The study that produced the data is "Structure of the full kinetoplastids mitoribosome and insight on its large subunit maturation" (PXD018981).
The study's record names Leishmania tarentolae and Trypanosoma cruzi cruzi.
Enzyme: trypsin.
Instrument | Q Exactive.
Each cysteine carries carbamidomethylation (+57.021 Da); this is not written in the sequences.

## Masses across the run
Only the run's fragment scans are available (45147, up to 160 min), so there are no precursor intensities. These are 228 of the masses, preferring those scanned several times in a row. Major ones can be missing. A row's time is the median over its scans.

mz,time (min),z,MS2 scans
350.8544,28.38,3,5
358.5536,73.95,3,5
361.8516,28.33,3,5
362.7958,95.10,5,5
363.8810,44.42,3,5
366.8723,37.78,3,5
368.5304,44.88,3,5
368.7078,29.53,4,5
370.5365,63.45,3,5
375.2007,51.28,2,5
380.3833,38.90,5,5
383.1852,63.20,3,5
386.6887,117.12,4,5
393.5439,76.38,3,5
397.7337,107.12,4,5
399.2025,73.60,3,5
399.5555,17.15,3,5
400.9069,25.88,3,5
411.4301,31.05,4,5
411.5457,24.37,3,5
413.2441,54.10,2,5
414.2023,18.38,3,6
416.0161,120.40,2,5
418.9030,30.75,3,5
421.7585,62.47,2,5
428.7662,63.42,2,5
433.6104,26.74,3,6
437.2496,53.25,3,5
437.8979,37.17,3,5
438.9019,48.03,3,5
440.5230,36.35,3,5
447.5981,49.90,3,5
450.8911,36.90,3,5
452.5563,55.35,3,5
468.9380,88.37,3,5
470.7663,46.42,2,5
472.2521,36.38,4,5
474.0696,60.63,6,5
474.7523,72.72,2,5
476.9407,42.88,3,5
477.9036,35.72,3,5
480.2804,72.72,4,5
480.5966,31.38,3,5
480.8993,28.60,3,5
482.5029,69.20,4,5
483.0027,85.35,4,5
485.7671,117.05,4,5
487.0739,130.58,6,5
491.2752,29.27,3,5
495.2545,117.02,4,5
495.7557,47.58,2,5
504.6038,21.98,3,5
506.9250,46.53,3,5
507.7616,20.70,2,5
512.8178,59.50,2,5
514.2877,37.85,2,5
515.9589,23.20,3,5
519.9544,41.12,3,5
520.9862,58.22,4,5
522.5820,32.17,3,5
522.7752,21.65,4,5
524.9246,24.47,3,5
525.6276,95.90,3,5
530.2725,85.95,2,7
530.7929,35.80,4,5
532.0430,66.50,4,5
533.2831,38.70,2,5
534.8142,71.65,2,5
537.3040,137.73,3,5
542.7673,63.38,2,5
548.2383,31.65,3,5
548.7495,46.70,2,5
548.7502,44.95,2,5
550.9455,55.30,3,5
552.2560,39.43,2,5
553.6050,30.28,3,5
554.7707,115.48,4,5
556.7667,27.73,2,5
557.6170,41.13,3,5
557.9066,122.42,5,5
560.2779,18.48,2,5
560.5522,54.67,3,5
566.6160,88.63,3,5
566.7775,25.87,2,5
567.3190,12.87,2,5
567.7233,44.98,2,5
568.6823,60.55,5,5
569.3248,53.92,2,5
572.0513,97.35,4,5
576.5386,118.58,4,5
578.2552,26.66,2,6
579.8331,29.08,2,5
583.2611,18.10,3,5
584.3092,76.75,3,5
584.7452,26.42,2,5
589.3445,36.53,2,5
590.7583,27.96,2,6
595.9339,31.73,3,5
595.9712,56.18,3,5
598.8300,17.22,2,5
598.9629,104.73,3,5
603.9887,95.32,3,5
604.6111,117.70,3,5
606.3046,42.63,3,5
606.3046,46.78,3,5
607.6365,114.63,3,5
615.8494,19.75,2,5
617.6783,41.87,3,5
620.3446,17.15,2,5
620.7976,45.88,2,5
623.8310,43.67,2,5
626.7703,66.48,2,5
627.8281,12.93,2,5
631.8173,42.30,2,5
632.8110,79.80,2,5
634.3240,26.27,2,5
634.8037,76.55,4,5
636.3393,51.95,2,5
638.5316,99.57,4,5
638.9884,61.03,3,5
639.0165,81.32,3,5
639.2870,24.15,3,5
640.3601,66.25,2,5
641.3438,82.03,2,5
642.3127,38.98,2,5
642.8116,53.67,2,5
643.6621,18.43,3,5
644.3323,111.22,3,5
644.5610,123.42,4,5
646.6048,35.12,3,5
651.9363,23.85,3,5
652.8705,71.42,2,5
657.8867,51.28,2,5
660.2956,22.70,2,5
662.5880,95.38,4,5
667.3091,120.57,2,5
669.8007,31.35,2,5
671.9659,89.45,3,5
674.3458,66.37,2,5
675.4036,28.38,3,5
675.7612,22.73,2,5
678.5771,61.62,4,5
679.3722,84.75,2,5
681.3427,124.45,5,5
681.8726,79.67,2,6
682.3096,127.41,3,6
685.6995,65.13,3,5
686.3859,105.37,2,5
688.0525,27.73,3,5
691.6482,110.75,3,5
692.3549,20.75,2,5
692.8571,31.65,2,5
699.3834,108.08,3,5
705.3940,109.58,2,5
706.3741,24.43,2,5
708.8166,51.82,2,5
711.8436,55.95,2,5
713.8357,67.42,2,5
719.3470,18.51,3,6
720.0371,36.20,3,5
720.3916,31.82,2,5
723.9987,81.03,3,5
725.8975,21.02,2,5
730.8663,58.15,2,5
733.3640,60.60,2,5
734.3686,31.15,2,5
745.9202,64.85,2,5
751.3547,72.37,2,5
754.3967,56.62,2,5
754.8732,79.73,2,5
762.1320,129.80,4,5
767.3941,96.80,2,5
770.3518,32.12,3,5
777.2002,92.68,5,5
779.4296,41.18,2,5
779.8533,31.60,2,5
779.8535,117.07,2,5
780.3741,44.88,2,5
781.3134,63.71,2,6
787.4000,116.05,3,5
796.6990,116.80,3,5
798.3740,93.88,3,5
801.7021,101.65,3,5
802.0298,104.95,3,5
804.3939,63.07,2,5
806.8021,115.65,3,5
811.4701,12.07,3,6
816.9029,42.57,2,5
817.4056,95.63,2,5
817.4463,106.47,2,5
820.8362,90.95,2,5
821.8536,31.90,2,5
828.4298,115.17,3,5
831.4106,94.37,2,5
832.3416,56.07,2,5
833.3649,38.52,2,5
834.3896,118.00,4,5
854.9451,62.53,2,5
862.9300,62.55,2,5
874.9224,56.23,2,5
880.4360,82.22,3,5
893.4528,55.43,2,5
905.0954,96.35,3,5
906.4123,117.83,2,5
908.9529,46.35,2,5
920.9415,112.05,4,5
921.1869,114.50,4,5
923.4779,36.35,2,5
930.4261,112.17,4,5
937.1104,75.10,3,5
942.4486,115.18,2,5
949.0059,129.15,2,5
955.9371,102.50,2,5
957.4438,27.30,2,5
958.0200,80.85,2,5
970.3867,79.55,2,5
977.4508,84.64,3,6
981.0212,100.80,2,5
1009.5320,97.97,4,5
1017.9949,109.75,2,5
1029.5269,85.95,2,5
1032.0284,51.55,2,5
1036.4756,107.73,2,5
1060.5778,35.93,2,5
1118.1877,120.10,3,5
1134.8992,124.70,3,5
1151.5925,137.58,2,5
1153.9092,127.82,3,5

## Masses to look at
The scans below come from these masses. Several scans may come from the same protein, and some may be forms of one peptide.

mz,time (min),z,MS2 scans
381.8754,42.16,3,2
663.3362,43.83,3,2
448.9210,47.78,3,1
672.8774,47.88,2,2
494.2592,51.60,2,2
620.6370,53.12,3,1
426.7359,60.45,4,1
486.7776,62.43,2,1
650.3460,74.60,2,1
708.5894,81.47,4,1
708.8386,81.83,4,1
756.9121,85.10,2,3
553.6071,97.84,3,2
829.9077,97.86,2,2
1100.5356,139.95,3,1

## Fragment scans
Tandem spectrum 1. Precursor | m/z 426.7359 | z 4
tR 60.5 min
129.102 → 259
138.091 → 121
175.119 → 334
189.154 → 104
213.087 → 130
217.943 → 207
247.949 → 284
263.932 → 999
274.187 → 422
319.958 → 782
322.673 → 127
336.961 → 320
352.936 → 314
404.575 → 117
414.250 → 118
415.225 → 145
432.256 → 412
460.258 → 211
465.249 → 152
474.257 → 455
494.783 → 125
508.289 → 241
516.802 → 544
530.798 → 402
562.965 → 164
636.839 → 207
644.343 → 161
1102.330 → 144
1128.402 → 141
Best hit: QLYRRETLPDGTVR (prob. 0.90)
Annotated peaks:
m/z 175.119: y1
m/z 274.187: y2
m/z 432.256: y4
m/z 644.343: y6
m/z 322.673: y6++
m/z 474.257: b7++
m/z 530.798: b8++
m/z 636.839: b10++
m/z 414.250: y4-H2O
m/z 465.249: b7-H2O++

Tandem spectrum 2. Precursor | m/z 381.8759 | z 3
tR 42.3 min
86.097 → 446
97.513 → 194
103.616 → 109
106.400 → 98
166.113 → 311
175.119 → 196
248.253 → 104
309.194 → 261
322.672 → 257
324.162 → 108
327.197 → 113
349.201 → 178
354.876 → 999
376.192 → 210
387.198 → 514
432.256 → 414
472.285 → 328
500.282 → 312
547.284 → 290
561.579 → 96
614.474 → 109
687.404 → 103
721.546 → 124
Compared with scan 1, the neutral mass is about 560.31 Da lighter. Recurring here: that scan's y1, y4 and y6++.
Best hit: RETLPDGTVR (prob. 0.99)
Annotated peaks:
m/z 175.119: y1
m/z 432.256: y4
m/z 547.284: y5
m/z 322.672: y6++
m/z 387.198: b3
m/z 500.282: b4
m/z 376.192: b7-H2O++
m/z 472.285: a4
m/z 86.097: imm. L/I

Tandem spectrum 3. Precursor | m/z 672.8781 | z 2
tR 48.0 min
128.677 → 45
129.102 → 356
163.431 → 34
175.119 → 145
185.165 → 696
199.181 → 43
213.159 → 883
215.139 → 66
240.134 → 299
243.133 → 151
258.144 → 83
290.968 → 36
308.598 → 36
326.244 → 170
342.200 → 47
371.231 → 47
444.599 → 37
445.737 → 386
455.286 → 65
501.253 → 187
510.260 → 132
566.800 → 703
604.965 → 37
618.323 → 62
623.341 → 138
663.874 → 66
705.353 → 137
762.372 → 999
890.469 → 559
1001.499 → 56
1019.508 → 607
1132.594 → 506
Best hit: VIIEKGSSNLER (prob. 0.99)
Annotated peaks:
m/z 175.119: y1
m/z 618.323: y5
m/z 705.353: y6
m/z 762.372: y7
m/z 890.469: y8
m/z 445.737: y8++
m/z 1019.508: y9
m/z 510.260: y9++
m/z 1132.594: y10
m/z 566.800: y10++
m/z 623.341: y11++
m/z 213.159: b2
m/z 326.244: b3
m/z 455.286: b4
m/z 1001.499: y9-H2O
m/z 501.253: y9-H2O++
m/z 185.165: a2
m/z 663.874: parent-H2O++
m/z 215.139: int. IE-CO
m/z 240.134: int. EK-H2O
m/z 243.133: int. IE
m/z 258.144: int. EK
m/z 371.231: int. IEK

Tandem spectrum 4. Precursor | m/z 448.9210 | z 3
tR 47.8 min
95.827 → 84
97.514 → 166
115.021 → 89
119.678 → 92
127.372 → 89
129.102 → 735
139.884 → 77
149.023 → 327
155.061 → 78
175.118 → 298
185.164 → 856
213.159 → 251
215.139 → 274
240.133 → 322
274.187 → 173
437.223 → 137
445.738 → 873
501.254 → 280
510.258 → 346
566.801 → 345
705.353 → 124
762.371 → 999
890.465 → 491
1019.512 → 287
Same neutral mass as scan 3, in a different charge state and at about the same time. The peaks in common include scan 3's y1, y6, y7, y8, y8++, y9, y9++ and y10++.
Best hit: VIIEKGSSNLER (prob. 0.99)
Annotated peaks:
m/z 175.118: y1
m/z 705.353: y6
m/z 762.371: y7
m/z 890.465: y8
m/z 445.738: y8++
m/z 1019.512: y9
m/z 510.258: y9++
m/z 566.801: y10++
m/z 213.159: b2
m/z 437.223: y8-NH3++
m/z 501.254: y9-H2O++
m/z 185.164: a2

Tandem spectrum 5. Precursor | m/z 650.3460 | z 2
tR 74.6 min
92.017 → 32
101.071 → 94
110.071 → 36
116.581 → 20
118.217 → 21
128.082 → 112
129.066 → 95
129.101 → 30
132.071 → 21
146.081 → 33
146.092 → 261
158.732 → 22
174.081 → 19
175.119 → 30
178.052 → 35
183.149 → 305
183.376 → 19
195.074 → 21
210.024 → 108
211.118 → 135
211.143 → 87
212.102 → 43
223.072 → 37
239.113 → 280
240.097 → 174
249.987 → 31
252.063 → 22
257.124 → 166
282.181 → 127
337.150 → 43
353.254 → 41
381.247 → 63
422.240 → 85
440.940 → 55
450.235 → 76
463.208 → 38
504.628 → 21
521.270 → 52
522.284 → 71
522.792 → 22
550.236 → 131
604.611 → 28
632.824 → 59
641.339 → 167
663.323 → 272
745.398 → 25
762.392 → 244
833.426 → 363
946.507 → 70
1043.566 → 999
Best hit: QQPLAVLSCQR (prob. 0.50); QQPIAVLSCQR (prob. 0.50)
Annotated peaks (top candidate):
m/z 175.119: y1
m/z 463.208: y3
m/z 550.236: y4
m/z 663.323: y5
m/z 762.392: y6
m/z 833.426: y7
m/z 946.507: y8
m/z 1043.566: y9
m/z 522.284: y9++
m/z 257.124: b2
m/z 239.113: b2-H2O
m/z 240.097: b2-NH3
m/z 337.150: b3-NH3
m/z 450.235: b4-NH3
m/z 521.270: b5-NH3
m/z 101.071: a1
m/z 641.339: parent-H2O++
m/z 183.149: int. PL-CO
m/z 211.143: int. PL
m/z 282.181: int. PLA
m/z 381.247: int. PLAV

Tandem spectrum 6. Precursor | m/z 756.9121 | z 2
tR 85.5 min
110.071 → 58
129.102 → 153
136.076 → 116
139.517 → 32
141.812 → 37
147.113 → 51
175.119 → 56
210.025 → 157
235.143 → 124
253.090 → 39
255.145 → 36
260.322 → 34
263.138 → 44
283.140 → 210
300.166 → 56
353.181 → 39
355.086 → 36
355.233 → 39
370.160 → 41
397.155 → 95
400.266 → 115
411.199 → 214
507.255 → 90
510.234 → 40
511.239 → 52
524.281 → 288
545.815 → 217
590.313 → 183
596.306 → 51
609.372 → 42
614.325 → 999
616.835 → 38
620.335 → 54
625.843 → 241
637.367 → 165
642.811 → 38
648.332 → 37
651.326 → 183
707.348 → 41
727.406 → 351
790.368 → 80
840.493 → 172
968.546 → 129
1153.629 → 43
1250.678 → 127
Best hit: YVPGQQIIPPGSTR (prob. 0.99)
Annotated peaks:
m/z 175.119: y1
m/z 614.325: y6
m/z 727.406: y7
m/z 840.493: y8
m/z 968.546: y9
m/z 1153.629: y11
m/z 1250.678: y12
m/z 625.843: y12++
m/z 263.138: b2
m/z 596.306: y6-H2O
m/z 616.835: y12-H2O++
m/z 235.143: a2
m/z 283.140: int. PGQ
m/z 355.233: int. QII
m/z 411.199: int. PGQQ
m/z 524.281: int. PGQQI
m/z 637.367: int. PGQQII
m/z 136.076: imm. Y

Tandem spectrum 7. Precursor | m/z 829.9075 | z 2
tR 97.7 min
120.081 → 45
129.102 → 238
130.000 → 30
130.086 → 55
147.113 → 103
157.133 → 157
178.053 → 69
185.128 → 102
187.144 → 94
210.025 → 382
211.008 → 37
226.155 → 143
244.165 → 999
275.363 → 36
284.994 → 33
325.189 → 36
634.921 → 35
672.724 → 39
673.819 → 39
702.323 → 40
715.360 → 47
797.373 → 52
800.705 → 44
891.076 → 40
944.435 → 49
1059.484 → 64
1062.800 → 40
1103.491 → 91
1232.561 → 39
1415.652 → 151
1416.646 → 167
Best hit: ALEGTKDFGYFADPK (prob. 0.90)
Annotated peaks:
m/z 147.113: y1
m/z 244.165: y2
m/z 797.373: y7
m/z 944.435: y8
m/z 1059.484: y9
m/z 185.128: b2
m/z 715.360: b7
m/z 1415.652: b13
m/z 129.102: y1-H2O
m/z 130.086: y1-NH3
m/z 226.155: y2-H2O
m/z 157.133: a2
m/z 120.081: imm. F
m/z 1416.646: b13 isotope

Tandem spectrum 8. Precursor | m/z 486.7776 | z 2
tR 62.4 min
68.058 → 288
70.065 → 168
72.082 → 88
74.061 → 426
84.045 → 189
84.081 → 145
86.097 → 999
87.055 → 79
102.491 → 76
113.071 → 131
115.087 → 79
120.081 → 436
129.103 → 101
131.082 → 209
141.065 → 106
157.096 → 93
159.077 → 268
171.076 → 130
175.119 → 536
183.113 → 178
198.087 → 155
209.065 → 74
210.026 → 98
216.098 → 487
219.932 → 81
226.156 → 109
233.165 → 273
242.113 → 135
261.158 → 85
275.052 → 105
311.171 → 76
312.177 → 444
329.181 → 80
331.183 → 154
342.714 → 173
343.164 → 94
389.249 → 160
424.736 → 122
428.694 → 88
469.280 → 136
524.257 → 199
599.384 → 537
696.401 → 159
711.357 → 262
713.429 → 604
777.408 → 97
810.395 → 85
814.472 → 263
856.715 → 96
Best hit: ASTNLPTIR (prob. 0.85)
Annotated peaks:
m/z 175.119: y1
m/z 389.249: y3
m/z 599.384: y5
m/z 713.429: y6
m/z 814.472: y7
m/z 159.077: b2
m/z 469.280: y4-NH3
m/z 696.401: y6-NH3
m/z 141.065: b2-H2O
m/z 242.113: b3-H2O
m/z 131.082: a2
m/z 198.087: int. TN-H2O
m/z 216.098: int. TN
m/z 311.171: int. TNL-H2O
m/z 329.181: int. TNL
m/z 70.065: imm. P
m/z 74.061: imm. T
m/z 86.097: imm. L/I
m/z 87.055: imm. N

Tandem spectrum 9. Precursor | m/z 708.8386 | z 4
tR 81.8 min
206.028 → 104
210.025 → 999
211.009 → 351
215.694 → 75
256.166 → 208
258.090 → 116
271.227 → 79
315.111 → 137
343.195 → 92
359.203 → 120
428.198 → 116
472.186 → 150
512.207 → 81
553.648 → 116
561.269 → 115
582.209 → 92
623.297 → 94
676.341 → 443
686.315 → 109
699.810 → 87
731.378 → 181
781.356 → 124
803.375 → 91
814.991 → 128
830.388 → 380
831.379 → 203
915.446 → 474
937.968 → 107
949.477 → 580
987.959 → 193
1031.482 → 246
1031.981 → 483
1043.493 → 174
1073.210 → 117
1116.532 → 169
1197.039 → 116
Best hit: AALSPCGLSTGAALDEHHQPTATGESPR picked at isotope +1 (prob. 0.90)
Annotated peaks:
m/z 359.203: y3
m/z 915.446: y9
m/z 1043.493: y10
m/z 781.356: y14++
m/z 987.959: y19++
m/z 1031.482: y20++
m/z 1116.532: y22++
m/z 830.388: y24+++
m/z 256.166: b3
m/z 343.195: b4
m/z 315.111: int. PCG
m/z 428.198: int. PCGL
m/z 1031.981: y20++ isotope

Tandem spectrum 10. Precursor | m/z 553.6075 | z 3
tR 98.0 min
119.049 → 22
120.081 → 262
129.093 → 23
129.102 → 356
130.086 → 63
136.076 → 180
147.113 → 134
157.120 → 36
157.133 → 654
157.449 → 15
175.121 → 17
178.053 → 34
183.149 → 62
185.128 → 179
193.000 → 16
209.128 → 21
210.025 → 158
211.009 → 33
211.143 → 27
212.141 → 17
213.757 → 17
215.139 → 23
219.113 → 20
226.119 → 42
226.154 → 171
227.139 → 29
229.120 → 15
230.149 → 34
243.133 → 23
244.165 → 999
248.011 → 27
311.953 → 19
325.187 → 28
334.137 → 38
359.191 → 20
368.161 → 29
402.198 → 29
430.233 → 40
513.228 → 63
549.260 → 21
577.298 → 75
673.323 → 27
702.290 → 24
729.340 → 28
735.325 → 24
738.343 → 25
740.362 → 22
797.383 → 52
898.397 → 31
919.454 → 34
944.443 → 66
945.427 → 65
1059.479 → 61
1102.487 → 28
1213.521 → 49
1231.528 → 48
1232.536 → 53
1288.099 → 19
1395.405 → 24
Same neutral mass as scan 7, in a different charge state and at about the same time. The peaks in common include scan 7's b2, y1, y2, y7, y8 and y9.
Best hit: ALEGTKDFGYFADPK (prob. 0.99)
Annotated peaks:
m/z 147.113: y1
m/z 244.165: y2
m/z 359.191: y3
m/z 430.233: y4
m/z 577.298: y5
m/z 740.362: y6
m/z 797.383: y7
m/z 944.443: y8
m/z 1059.479: y9
m/z 673.323: y12++
m/z 185.128: b2
m/z 919.454: b9
m/z 129.102: y1-H2O
m/z 130.086: y1-NH3
m/z 226.154: y2-H2O
m/z 227.139: y2-NH3
m/z 729.340: y13-NH3++
m/z 157.133: a2
m/z 212.141: int. TK-H2O
m/z 215.139: int. LE-CO
m/z 219.113: int. FA
m/z 230.149: int. TK
m/z 243.133: int. LE
m/z 334.137: int. FAD
m/z 368.161: int. FGY
m/z 402.198: int. GTKD
m/z 120.081: imm. F
m/z 136.076: imm. Y

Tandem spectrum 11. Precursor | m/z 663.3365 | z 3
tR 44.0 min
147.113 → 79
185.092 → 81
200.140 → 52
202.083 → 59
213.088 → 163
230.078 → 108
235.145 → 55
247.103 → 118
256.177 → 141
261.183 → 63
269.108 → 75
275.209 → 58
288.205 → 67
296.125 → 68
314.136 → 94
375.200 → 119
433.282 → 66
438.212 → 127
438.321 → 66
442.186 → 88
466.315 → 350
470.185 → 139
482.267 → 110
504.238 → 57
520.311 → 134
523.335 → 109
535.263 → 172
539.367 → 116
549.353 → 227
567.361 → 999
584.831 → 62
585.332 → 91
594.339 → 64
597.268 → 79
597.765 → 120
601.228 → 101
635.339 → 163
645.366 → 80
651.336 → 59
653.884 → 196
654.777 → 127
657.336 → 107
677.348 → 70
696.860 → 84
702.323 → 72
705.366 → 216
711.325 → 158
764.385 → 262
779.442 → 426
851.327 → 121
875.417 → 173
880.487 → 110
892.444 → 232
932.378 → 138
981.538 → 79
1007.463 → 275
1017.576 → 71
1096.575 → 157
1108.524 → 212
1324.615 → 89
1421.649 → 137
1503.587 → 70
Best hit: RVPLTPDTTDQEDSSAKK (prob. 0.99)
Annotated peaks:
m/z 147.113: y1
m/z 275.209: y2
m/z 433.282: y4
m/z 520.311: y5
m/z 635.339: y6
m/z 764.385: y7
m/z 892.444: y8
m/z 1007.463: y9
m/z 504.238: y9++
m/z 1108.524: y10
m/z 1421.649: y13
m/z 711.325: y13++
m/z 256.177: b2
m/z 466.315: b4
m/z 567.361: b5
m/z 779.442: b7
m/z 880.487: b8
m/z 981.538: b9
m/z 1096.575: b10
m/z 677.348: b12++
m/z 875.417: y8-NH3
m/z 438.212: y8-NH3++
m/z 702.323: y13-H2O++
m/z 549.353: b5-H2O
m/z 482.267: b9-H2O++
m/z 438.321: a4
m/z 539.367: a5
m/z 657.336: parent-H2O+++
m/z 185.092: int. PD-CO
m/z 200.140: int. AK
m/z 213.088: int. PD
m/z 296.125: int. TPD-H2O
m/z 314.136: int. TPD

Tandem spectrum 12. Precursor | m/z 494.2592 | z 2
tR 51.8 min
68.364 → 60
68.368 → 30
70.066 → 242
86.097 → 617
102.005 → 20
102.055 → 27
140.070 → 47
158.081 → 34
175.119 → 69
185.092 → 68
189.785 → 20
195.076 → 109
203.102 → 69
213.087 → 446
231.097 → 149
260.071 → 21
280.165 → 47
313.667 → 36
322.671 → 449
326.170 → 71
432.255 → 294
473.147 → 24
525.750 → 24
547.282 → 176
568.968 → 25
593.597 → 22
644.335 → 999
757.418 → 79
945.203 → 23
Compared with scan 2, this peptide measures about 156.10 Da lighter. Shared peaks include that scan's y1, y4, y5 and y6++. Moved by the same mass: that scan's b3 to 231.097 (b2 here).
Best hit: ETLPDGTVR (prob. 0.99)
Annotated peaks:
m/z 175.119: y1
m/z 432.255: y4
m/z 547.282: y5
m/z 644.335: y6
m/z 322.671: y6++
m/z 757.418: y7
m/z 231.097: b2
m/z 313.667: y6-H2O++
m/z 213.087: b2-H2O
m/z 326.170: b3-H2O
m/z 102.055: a1
m/z 203.102: a2
m/z 70.066: imm. P
m/z 86.097: imm. L/I

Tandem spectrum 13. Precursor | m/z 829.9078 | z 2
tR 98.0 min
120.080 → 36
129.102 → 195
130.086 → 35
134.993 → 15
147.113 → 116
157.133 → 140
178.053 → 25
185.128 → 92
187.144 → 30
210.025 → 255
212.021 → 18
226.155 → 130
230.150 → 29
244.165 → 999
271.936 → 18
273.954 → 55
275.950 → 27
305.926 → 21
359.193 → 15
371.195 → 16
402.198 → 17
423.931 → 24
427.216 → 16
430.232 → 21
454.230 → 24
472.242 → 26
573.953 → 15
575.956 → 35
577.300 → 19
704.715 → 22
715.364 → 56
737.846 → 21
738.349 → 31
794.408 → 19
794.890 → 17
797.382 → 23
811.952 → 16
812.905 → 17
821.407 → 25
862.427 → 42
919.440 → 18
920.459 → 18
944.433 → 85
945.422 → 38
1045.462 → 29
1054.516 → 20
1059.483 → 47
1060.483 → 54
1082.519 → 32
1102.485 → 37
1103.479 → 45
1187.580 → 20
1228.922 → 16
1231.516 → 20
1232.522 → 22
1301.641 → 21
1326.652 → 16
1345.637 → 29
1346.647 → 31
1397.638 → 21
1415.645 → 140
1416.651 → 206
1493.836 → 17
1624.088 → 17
Same neutral mass as scan 10, at another charge and at about the same time. Recurring here: that scan's y1, y2, y3, y4, y5, y7, y8 and y9.
Best hit: ALEGTKDFGYFADPK (prob. 0.99)
Annotated peaks:
m/z 147.113: y1
m/z 244.165: y2
m/z 359.193: y3
m/z 430.232: y4
m/z 577.300: y5
m/z 797.382: y7
m/z 944.433: y8
m/z 1059.483: y9
m/z 1187.580: y10
m/z 1345.637: y12
m/z 737.846: y13++
m/z 185.128: b2
m/z 371.195: b4
m/z 472.242: b5
m/z 715.364: b7
m/z 862.427: b8
m/z 919.440: b9
m/z 1082.519: b10
m/z 1415.645: b13
m/z 129.102: y1-H2O
m/z 130.086: y1-NH3
m/z 226.155: y2-H2O
m/z 454.230: b5-H2O
m/z 1397.638: b13-H2O
m/z 157.133: a2
m/z 1054.516: a10
m/z 821.407: parent-NH3++
m/z 230.150: int. TK
m/z 402.198: int. GTKD
m/z 120.080: imm. F
m/z 738.349: y13++ isotope
m/z 1060.483: y9 isotope
m/z 1346.647: y12 isotope
m/z 1416.651: b13 isotope

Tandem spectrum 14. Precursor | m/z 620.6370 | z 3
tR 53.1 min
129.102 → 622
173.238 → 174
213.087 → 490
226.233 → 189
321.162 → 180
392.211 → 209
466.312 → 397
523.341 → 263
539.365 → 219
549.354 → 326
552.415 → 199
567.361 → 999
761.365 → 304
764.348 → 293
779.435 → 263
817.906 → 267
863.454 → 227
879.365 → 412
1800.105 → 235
Relative to scan 11, this peptide measures about 128.10 Da lighter. Shared peaks include scan 11's b4, b5 and b7. Shifted by that mass: scan 11's y5 to 392.211 (y4 here), y8 to 764.348 (y7 here), y9 to 879.365 (y8 here).
Best hit: RVPLTPDTTDQEDSSAK (prob. 0.90)
Annotated peaks:
m/z 392.211: y4
m/z 764.348: y7
m/z 879.365: y8
m/z 466.312: b4
m/z 567.361: b5
m/z 779.435: b7
m/z 129.102: y1-H2O
m/z 549.354: b5-H2O
m/z 863.454: b8-NH3
m/z 539.365: a5
m/z 213.087: int. PD

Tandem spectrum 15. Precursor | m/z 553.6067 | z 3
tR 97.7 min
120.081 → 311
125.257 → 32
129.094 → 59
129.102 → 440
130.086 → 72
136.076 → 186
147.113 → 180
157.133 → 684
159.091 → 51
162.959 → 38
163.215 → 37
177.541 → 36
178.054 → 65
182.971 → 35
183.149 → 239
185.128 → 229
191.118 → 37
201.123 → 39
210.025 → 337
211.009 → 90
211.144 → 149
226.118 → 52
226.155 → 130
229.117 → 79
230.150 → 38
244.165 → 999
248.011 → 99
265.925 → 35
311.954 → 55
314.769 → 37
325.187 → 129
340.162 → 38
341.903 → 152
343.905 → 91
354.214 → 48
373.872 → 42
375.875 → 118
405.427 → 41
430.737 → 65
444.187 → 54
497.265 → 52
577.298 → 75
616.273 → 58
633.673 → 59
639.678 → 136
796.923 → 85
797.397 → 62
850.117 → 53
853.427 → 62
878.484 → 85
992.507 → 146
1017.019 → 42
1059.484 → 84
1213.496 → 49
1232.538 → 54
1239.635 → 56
Same neutral mass as scan 7, at another charge and at about the same time. Shared peaks include that scan's b2, y1, y2 and y9.
Best hit: ALEGTKDFGYFADPK (prob. 0.90)
Annotated peaks:
m/z 147.113: y1
m/z 244.165: y2
m/z 577.298: y5
m/z 1059.484: y9
m/z 185.128: b2
m/z 129.102: y1-H2O
m/z 130.086: y1-NH3
m/z 226.155: y2-H2O
m/z 157.133: a2
m/z 230.150: int. TK
m/z 120.081: imm. F
m/z 136.076: imm. Y

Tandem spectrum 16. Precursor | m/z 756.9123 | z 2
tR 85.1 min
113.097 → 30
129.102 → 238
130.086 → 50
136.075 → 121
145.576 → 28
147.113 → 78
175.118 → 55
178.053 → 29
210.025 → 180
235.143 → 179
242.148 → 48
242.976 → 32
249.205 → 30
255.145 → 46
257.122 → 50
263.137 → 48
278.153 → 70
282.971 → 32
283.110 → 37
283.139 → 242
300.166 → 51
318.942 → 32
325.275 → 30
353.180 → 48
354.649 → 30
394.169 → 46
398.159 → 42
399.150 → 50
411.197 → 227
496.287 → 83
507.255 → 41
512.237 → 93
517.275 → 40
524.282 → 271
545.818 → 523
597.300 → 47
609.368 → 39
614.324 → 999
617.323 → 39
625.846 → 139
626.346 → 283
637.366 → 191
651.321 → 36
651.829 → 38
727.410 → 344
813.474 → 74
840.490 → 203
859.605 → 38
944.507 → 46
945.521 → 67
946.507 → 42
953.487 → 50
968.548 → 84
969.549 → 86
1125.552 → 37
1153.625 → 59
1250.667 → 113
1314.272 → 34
Same precursor as scan 6 and at about the same time. Shared peaks include scan 6's y1, y6, y7, y8, y9, y11, y12 and y12++.
Best hit: YVPGQQIIPPGSTR (prob. 0.99)
Annotated peaks:
m/z 175.118: y1
m/z 517.275: y5
m/z 614.324: y6
m/z 727.410: y7
m/z 840.490: y8
m/z 968.548: y9
m/z 1153.625: y11
m/z 1250.667: y12
m/z 625.846: y12++
m/z 263.137: b2
m/z 597.300: y6-NH3
m/z 617.323: y12-NH3++
m/z 235.143: a2
m/z 283.139: int. PGQ
m/z 411.197: int. PGQQ
m/z 524.282: int. PGQQI
m/z 637.366: int. PGQQII
m/z 136.075: imm. Y
m/z 969.549: y9 isotope

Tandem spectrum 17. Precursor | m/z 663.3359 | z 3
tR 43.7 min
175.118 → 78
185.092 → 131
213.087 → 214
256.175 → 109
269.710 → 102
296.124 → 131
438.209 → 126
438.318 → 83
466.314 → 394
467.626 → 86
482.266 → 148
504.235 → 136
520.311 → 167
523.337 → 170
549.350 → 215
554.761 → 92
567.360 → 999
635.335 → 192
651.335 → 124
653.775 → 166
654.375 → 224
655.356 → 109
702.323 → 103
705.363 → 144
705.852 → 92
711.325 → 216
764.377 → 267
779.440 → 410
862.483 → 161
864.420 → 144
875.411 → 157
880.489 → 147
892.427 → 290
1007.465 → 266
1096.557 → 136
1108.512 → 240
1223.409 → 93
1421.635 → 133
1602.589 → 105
The same precursor as scan 11 and at about the same time. Shared peaks include scan 11's y6, y7, y8, y9, y9++, y10, y13 and y13++.
Best hit: RVPLTPDTTDQEDSSAKK (prob. 0.99)
Annotated peaks:
m/z 520.311: y5
m/z 635.335: y6
m/z 764.377: y7
m/z 892.427: y8
m/z 1007.465: y9
m/z 504.235: y9++
m/z 1108.512: y10
m/z 554.761: y10++
m/z 1421.635: y13
m/z 711.325: y13++
m/z 256.175: b2
m/z 466.314: b4
m/z 567.360: b5
m/z 779.440: b7
m/z 880.489: b8
m/z 1096.557: b10
m/z 875.411: y8-NH3
m/z 438.209: y8-NH3++
m/z 702.323: y13-H2O++
m/z 549.350: b5-H2O
m/z 862.483: b8-H2O
m/z 482.266: b9-H2O++
m/z 438.318: a4
m/z 185.092: int. PD-CO
m/z 213.087: int. PD

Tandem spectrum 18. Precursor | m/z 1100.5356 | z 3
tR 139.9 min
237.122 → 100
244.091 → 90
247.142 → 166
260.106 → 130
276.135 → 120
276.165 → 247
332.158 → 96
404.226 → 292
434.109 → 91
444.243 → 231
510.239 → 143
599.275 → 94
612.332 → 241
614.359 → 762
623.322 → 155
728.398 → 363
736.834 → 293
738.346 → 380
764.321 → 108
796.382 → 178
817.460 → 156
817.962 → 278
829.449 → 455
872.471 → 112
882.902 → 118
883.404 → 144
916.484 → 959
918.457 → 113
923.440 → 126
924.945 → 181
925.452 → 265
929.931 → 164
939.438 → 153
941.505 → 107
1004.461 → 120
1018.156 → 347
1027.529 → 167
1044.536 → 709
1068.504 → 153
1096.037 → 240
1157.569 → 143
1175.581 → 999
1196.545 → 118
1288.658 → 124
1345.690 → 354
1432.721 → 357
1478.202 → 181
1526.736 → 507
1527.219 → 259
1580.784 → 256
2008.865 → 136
Best hit: FVPPWELDGKSADEFFSGLMQSTNPIQTR picked at isotope +2 (prob. 0.90)
Annotated peaks:
m/z 276.165: y2
m/z 404.226: y3
m/z 614.359: y5
m/z 728.398: y6
m/z 829.449: y7
m/z 916.484: y8
m/z 1044.536: y9
m/z 1175.581: y10
m/z 1288.658: y11
m/z 1345.690: y12
m/z 1432.721: y13
m/z 1157.569: y21++
m/z 247.142: b2
m/z 1027.529: y9-NH3
m/z 738.346: b6-H2O
m/z 260.106: int. MQ

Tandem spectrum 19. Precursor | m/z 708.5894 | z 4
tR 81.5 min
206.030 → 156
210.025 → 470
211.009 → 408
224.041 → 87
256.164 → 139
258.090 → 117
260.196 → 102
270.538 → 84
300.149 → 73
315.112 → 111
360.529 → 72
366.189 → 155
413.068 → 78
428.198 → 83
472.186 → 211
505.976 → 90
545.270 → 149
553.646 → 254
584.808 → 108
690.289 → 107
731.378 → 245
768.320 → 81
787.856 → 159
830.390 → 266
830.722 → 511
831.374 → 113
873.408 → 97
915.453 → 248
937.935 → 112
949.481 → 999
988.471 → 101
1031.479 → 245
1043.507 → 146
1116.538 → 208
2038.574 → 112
Best hit: AALSPCGLSTGAALDEHHQPTATGESPR (prob. 0.90)
Annotated peaks:
m/z 545.270: y5
m/z 915.453: y9
m/z 1043.507: y10
m/z 873.408: y16++
m/z 1031.479: y20++
m/z 1116.538: y22++
m/z 830.390: y24+++
m/z 256.164: b3
m/z 315.112: int. PCG
m/z 428.198: int. PCGL
m/z 830.722: y24+++ isotope

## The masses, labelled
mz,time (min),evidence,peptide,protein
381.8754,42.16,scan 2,RETLPDGTVR,Putative tRNA pseudouridine synthase A-like protein (A0A2V2VZS4)
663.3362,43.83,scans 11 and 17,RVPLTPDTTDQEDSSAKK,Putative tRNA pseudouridine synthase A-like protein (A0A2V2VZS4)
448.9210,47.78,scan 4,VIIEKGSSNLER,Putative tRNA pseudouridine synthase A-like protein (A0A2V2VZS4)
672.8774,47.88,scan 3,VIIEKGSSNLER,Putative tRNA pseudouridine synthase A-like protein (A0A2V2VZS4)
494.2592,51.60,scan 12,ETLPDGTVR,Putative tRNA pseudouridine synthase A-like protein (A0A2V2VZS4)
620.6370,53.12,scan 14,RVPLTPDTTDQEDSSAK,Putative tRNA pseudouridine synthase A-like protein (A0A2V2VZS4)
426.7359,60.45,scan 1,QLYRRETLPDGTVR,Putative tRNA pseudouridine synthase A-like protein (A0A2V2VZS4)
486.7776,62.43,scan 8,ASTNLPTIR,Putative tRNA pseudouridine synthase A-like protein (A0A2V2VZS4)
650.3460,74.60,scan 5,QQPLAVLSCQR (I or L uncertain),Putative tRNA pseudouridine synthase A-like protein (A0A2V2VZS4)
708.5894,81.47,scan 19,AALSPCGLSTGAALDEHHQPTATGESPR,Putative tRNA pseudouridine synthase A-like protein (A0A2V2VZS4)
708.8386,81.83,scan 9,AALSPCGLSTGAALDEHHQPTATGESPR picked at isotope +1,Putative tRNA pseudouridine synthase A-like protein (A0A2V2VZS4)
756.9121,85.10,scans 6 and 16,YVPGQQIIPPGSTR,Putative tRNA pseudouridine synthase A-like protein (A0A2V2VZS4)
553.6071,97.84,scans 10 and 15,ALEGTKDFGYFADPK,Putative tRNA pseudouridine synthase A-like protein (A0A2V2VZS4)
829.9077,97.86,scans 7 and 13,ALEGTKDFGYFADPK,Putative tRNA pseudouridine synthase A-like protein (A0A2V2VZS4)
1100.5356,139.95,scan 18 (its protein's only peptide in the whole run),FVPPWELDGKSADEFFSGLMQSTNPIQTR picked at isotope +2,Uncharacterized protein (A0A7J6Y3I0) (rests on one peptide)

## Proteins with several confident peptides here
- Scans 1, 2, 3, 4, 5, 6, 7, 8, 9, 10, 11, 12, 13, 14, 15, 16, 17 and 19: 11 peptides of Putative tRNA pseudouridine synthase A-like protein (C4B63_4g514, A0A2V2VZS4, Trypanosoma cruzi). These scans cover residues 195-208, 230-261, 332-342, 395-409, 417-444, 453-464 and 491-499 of its 608 residues.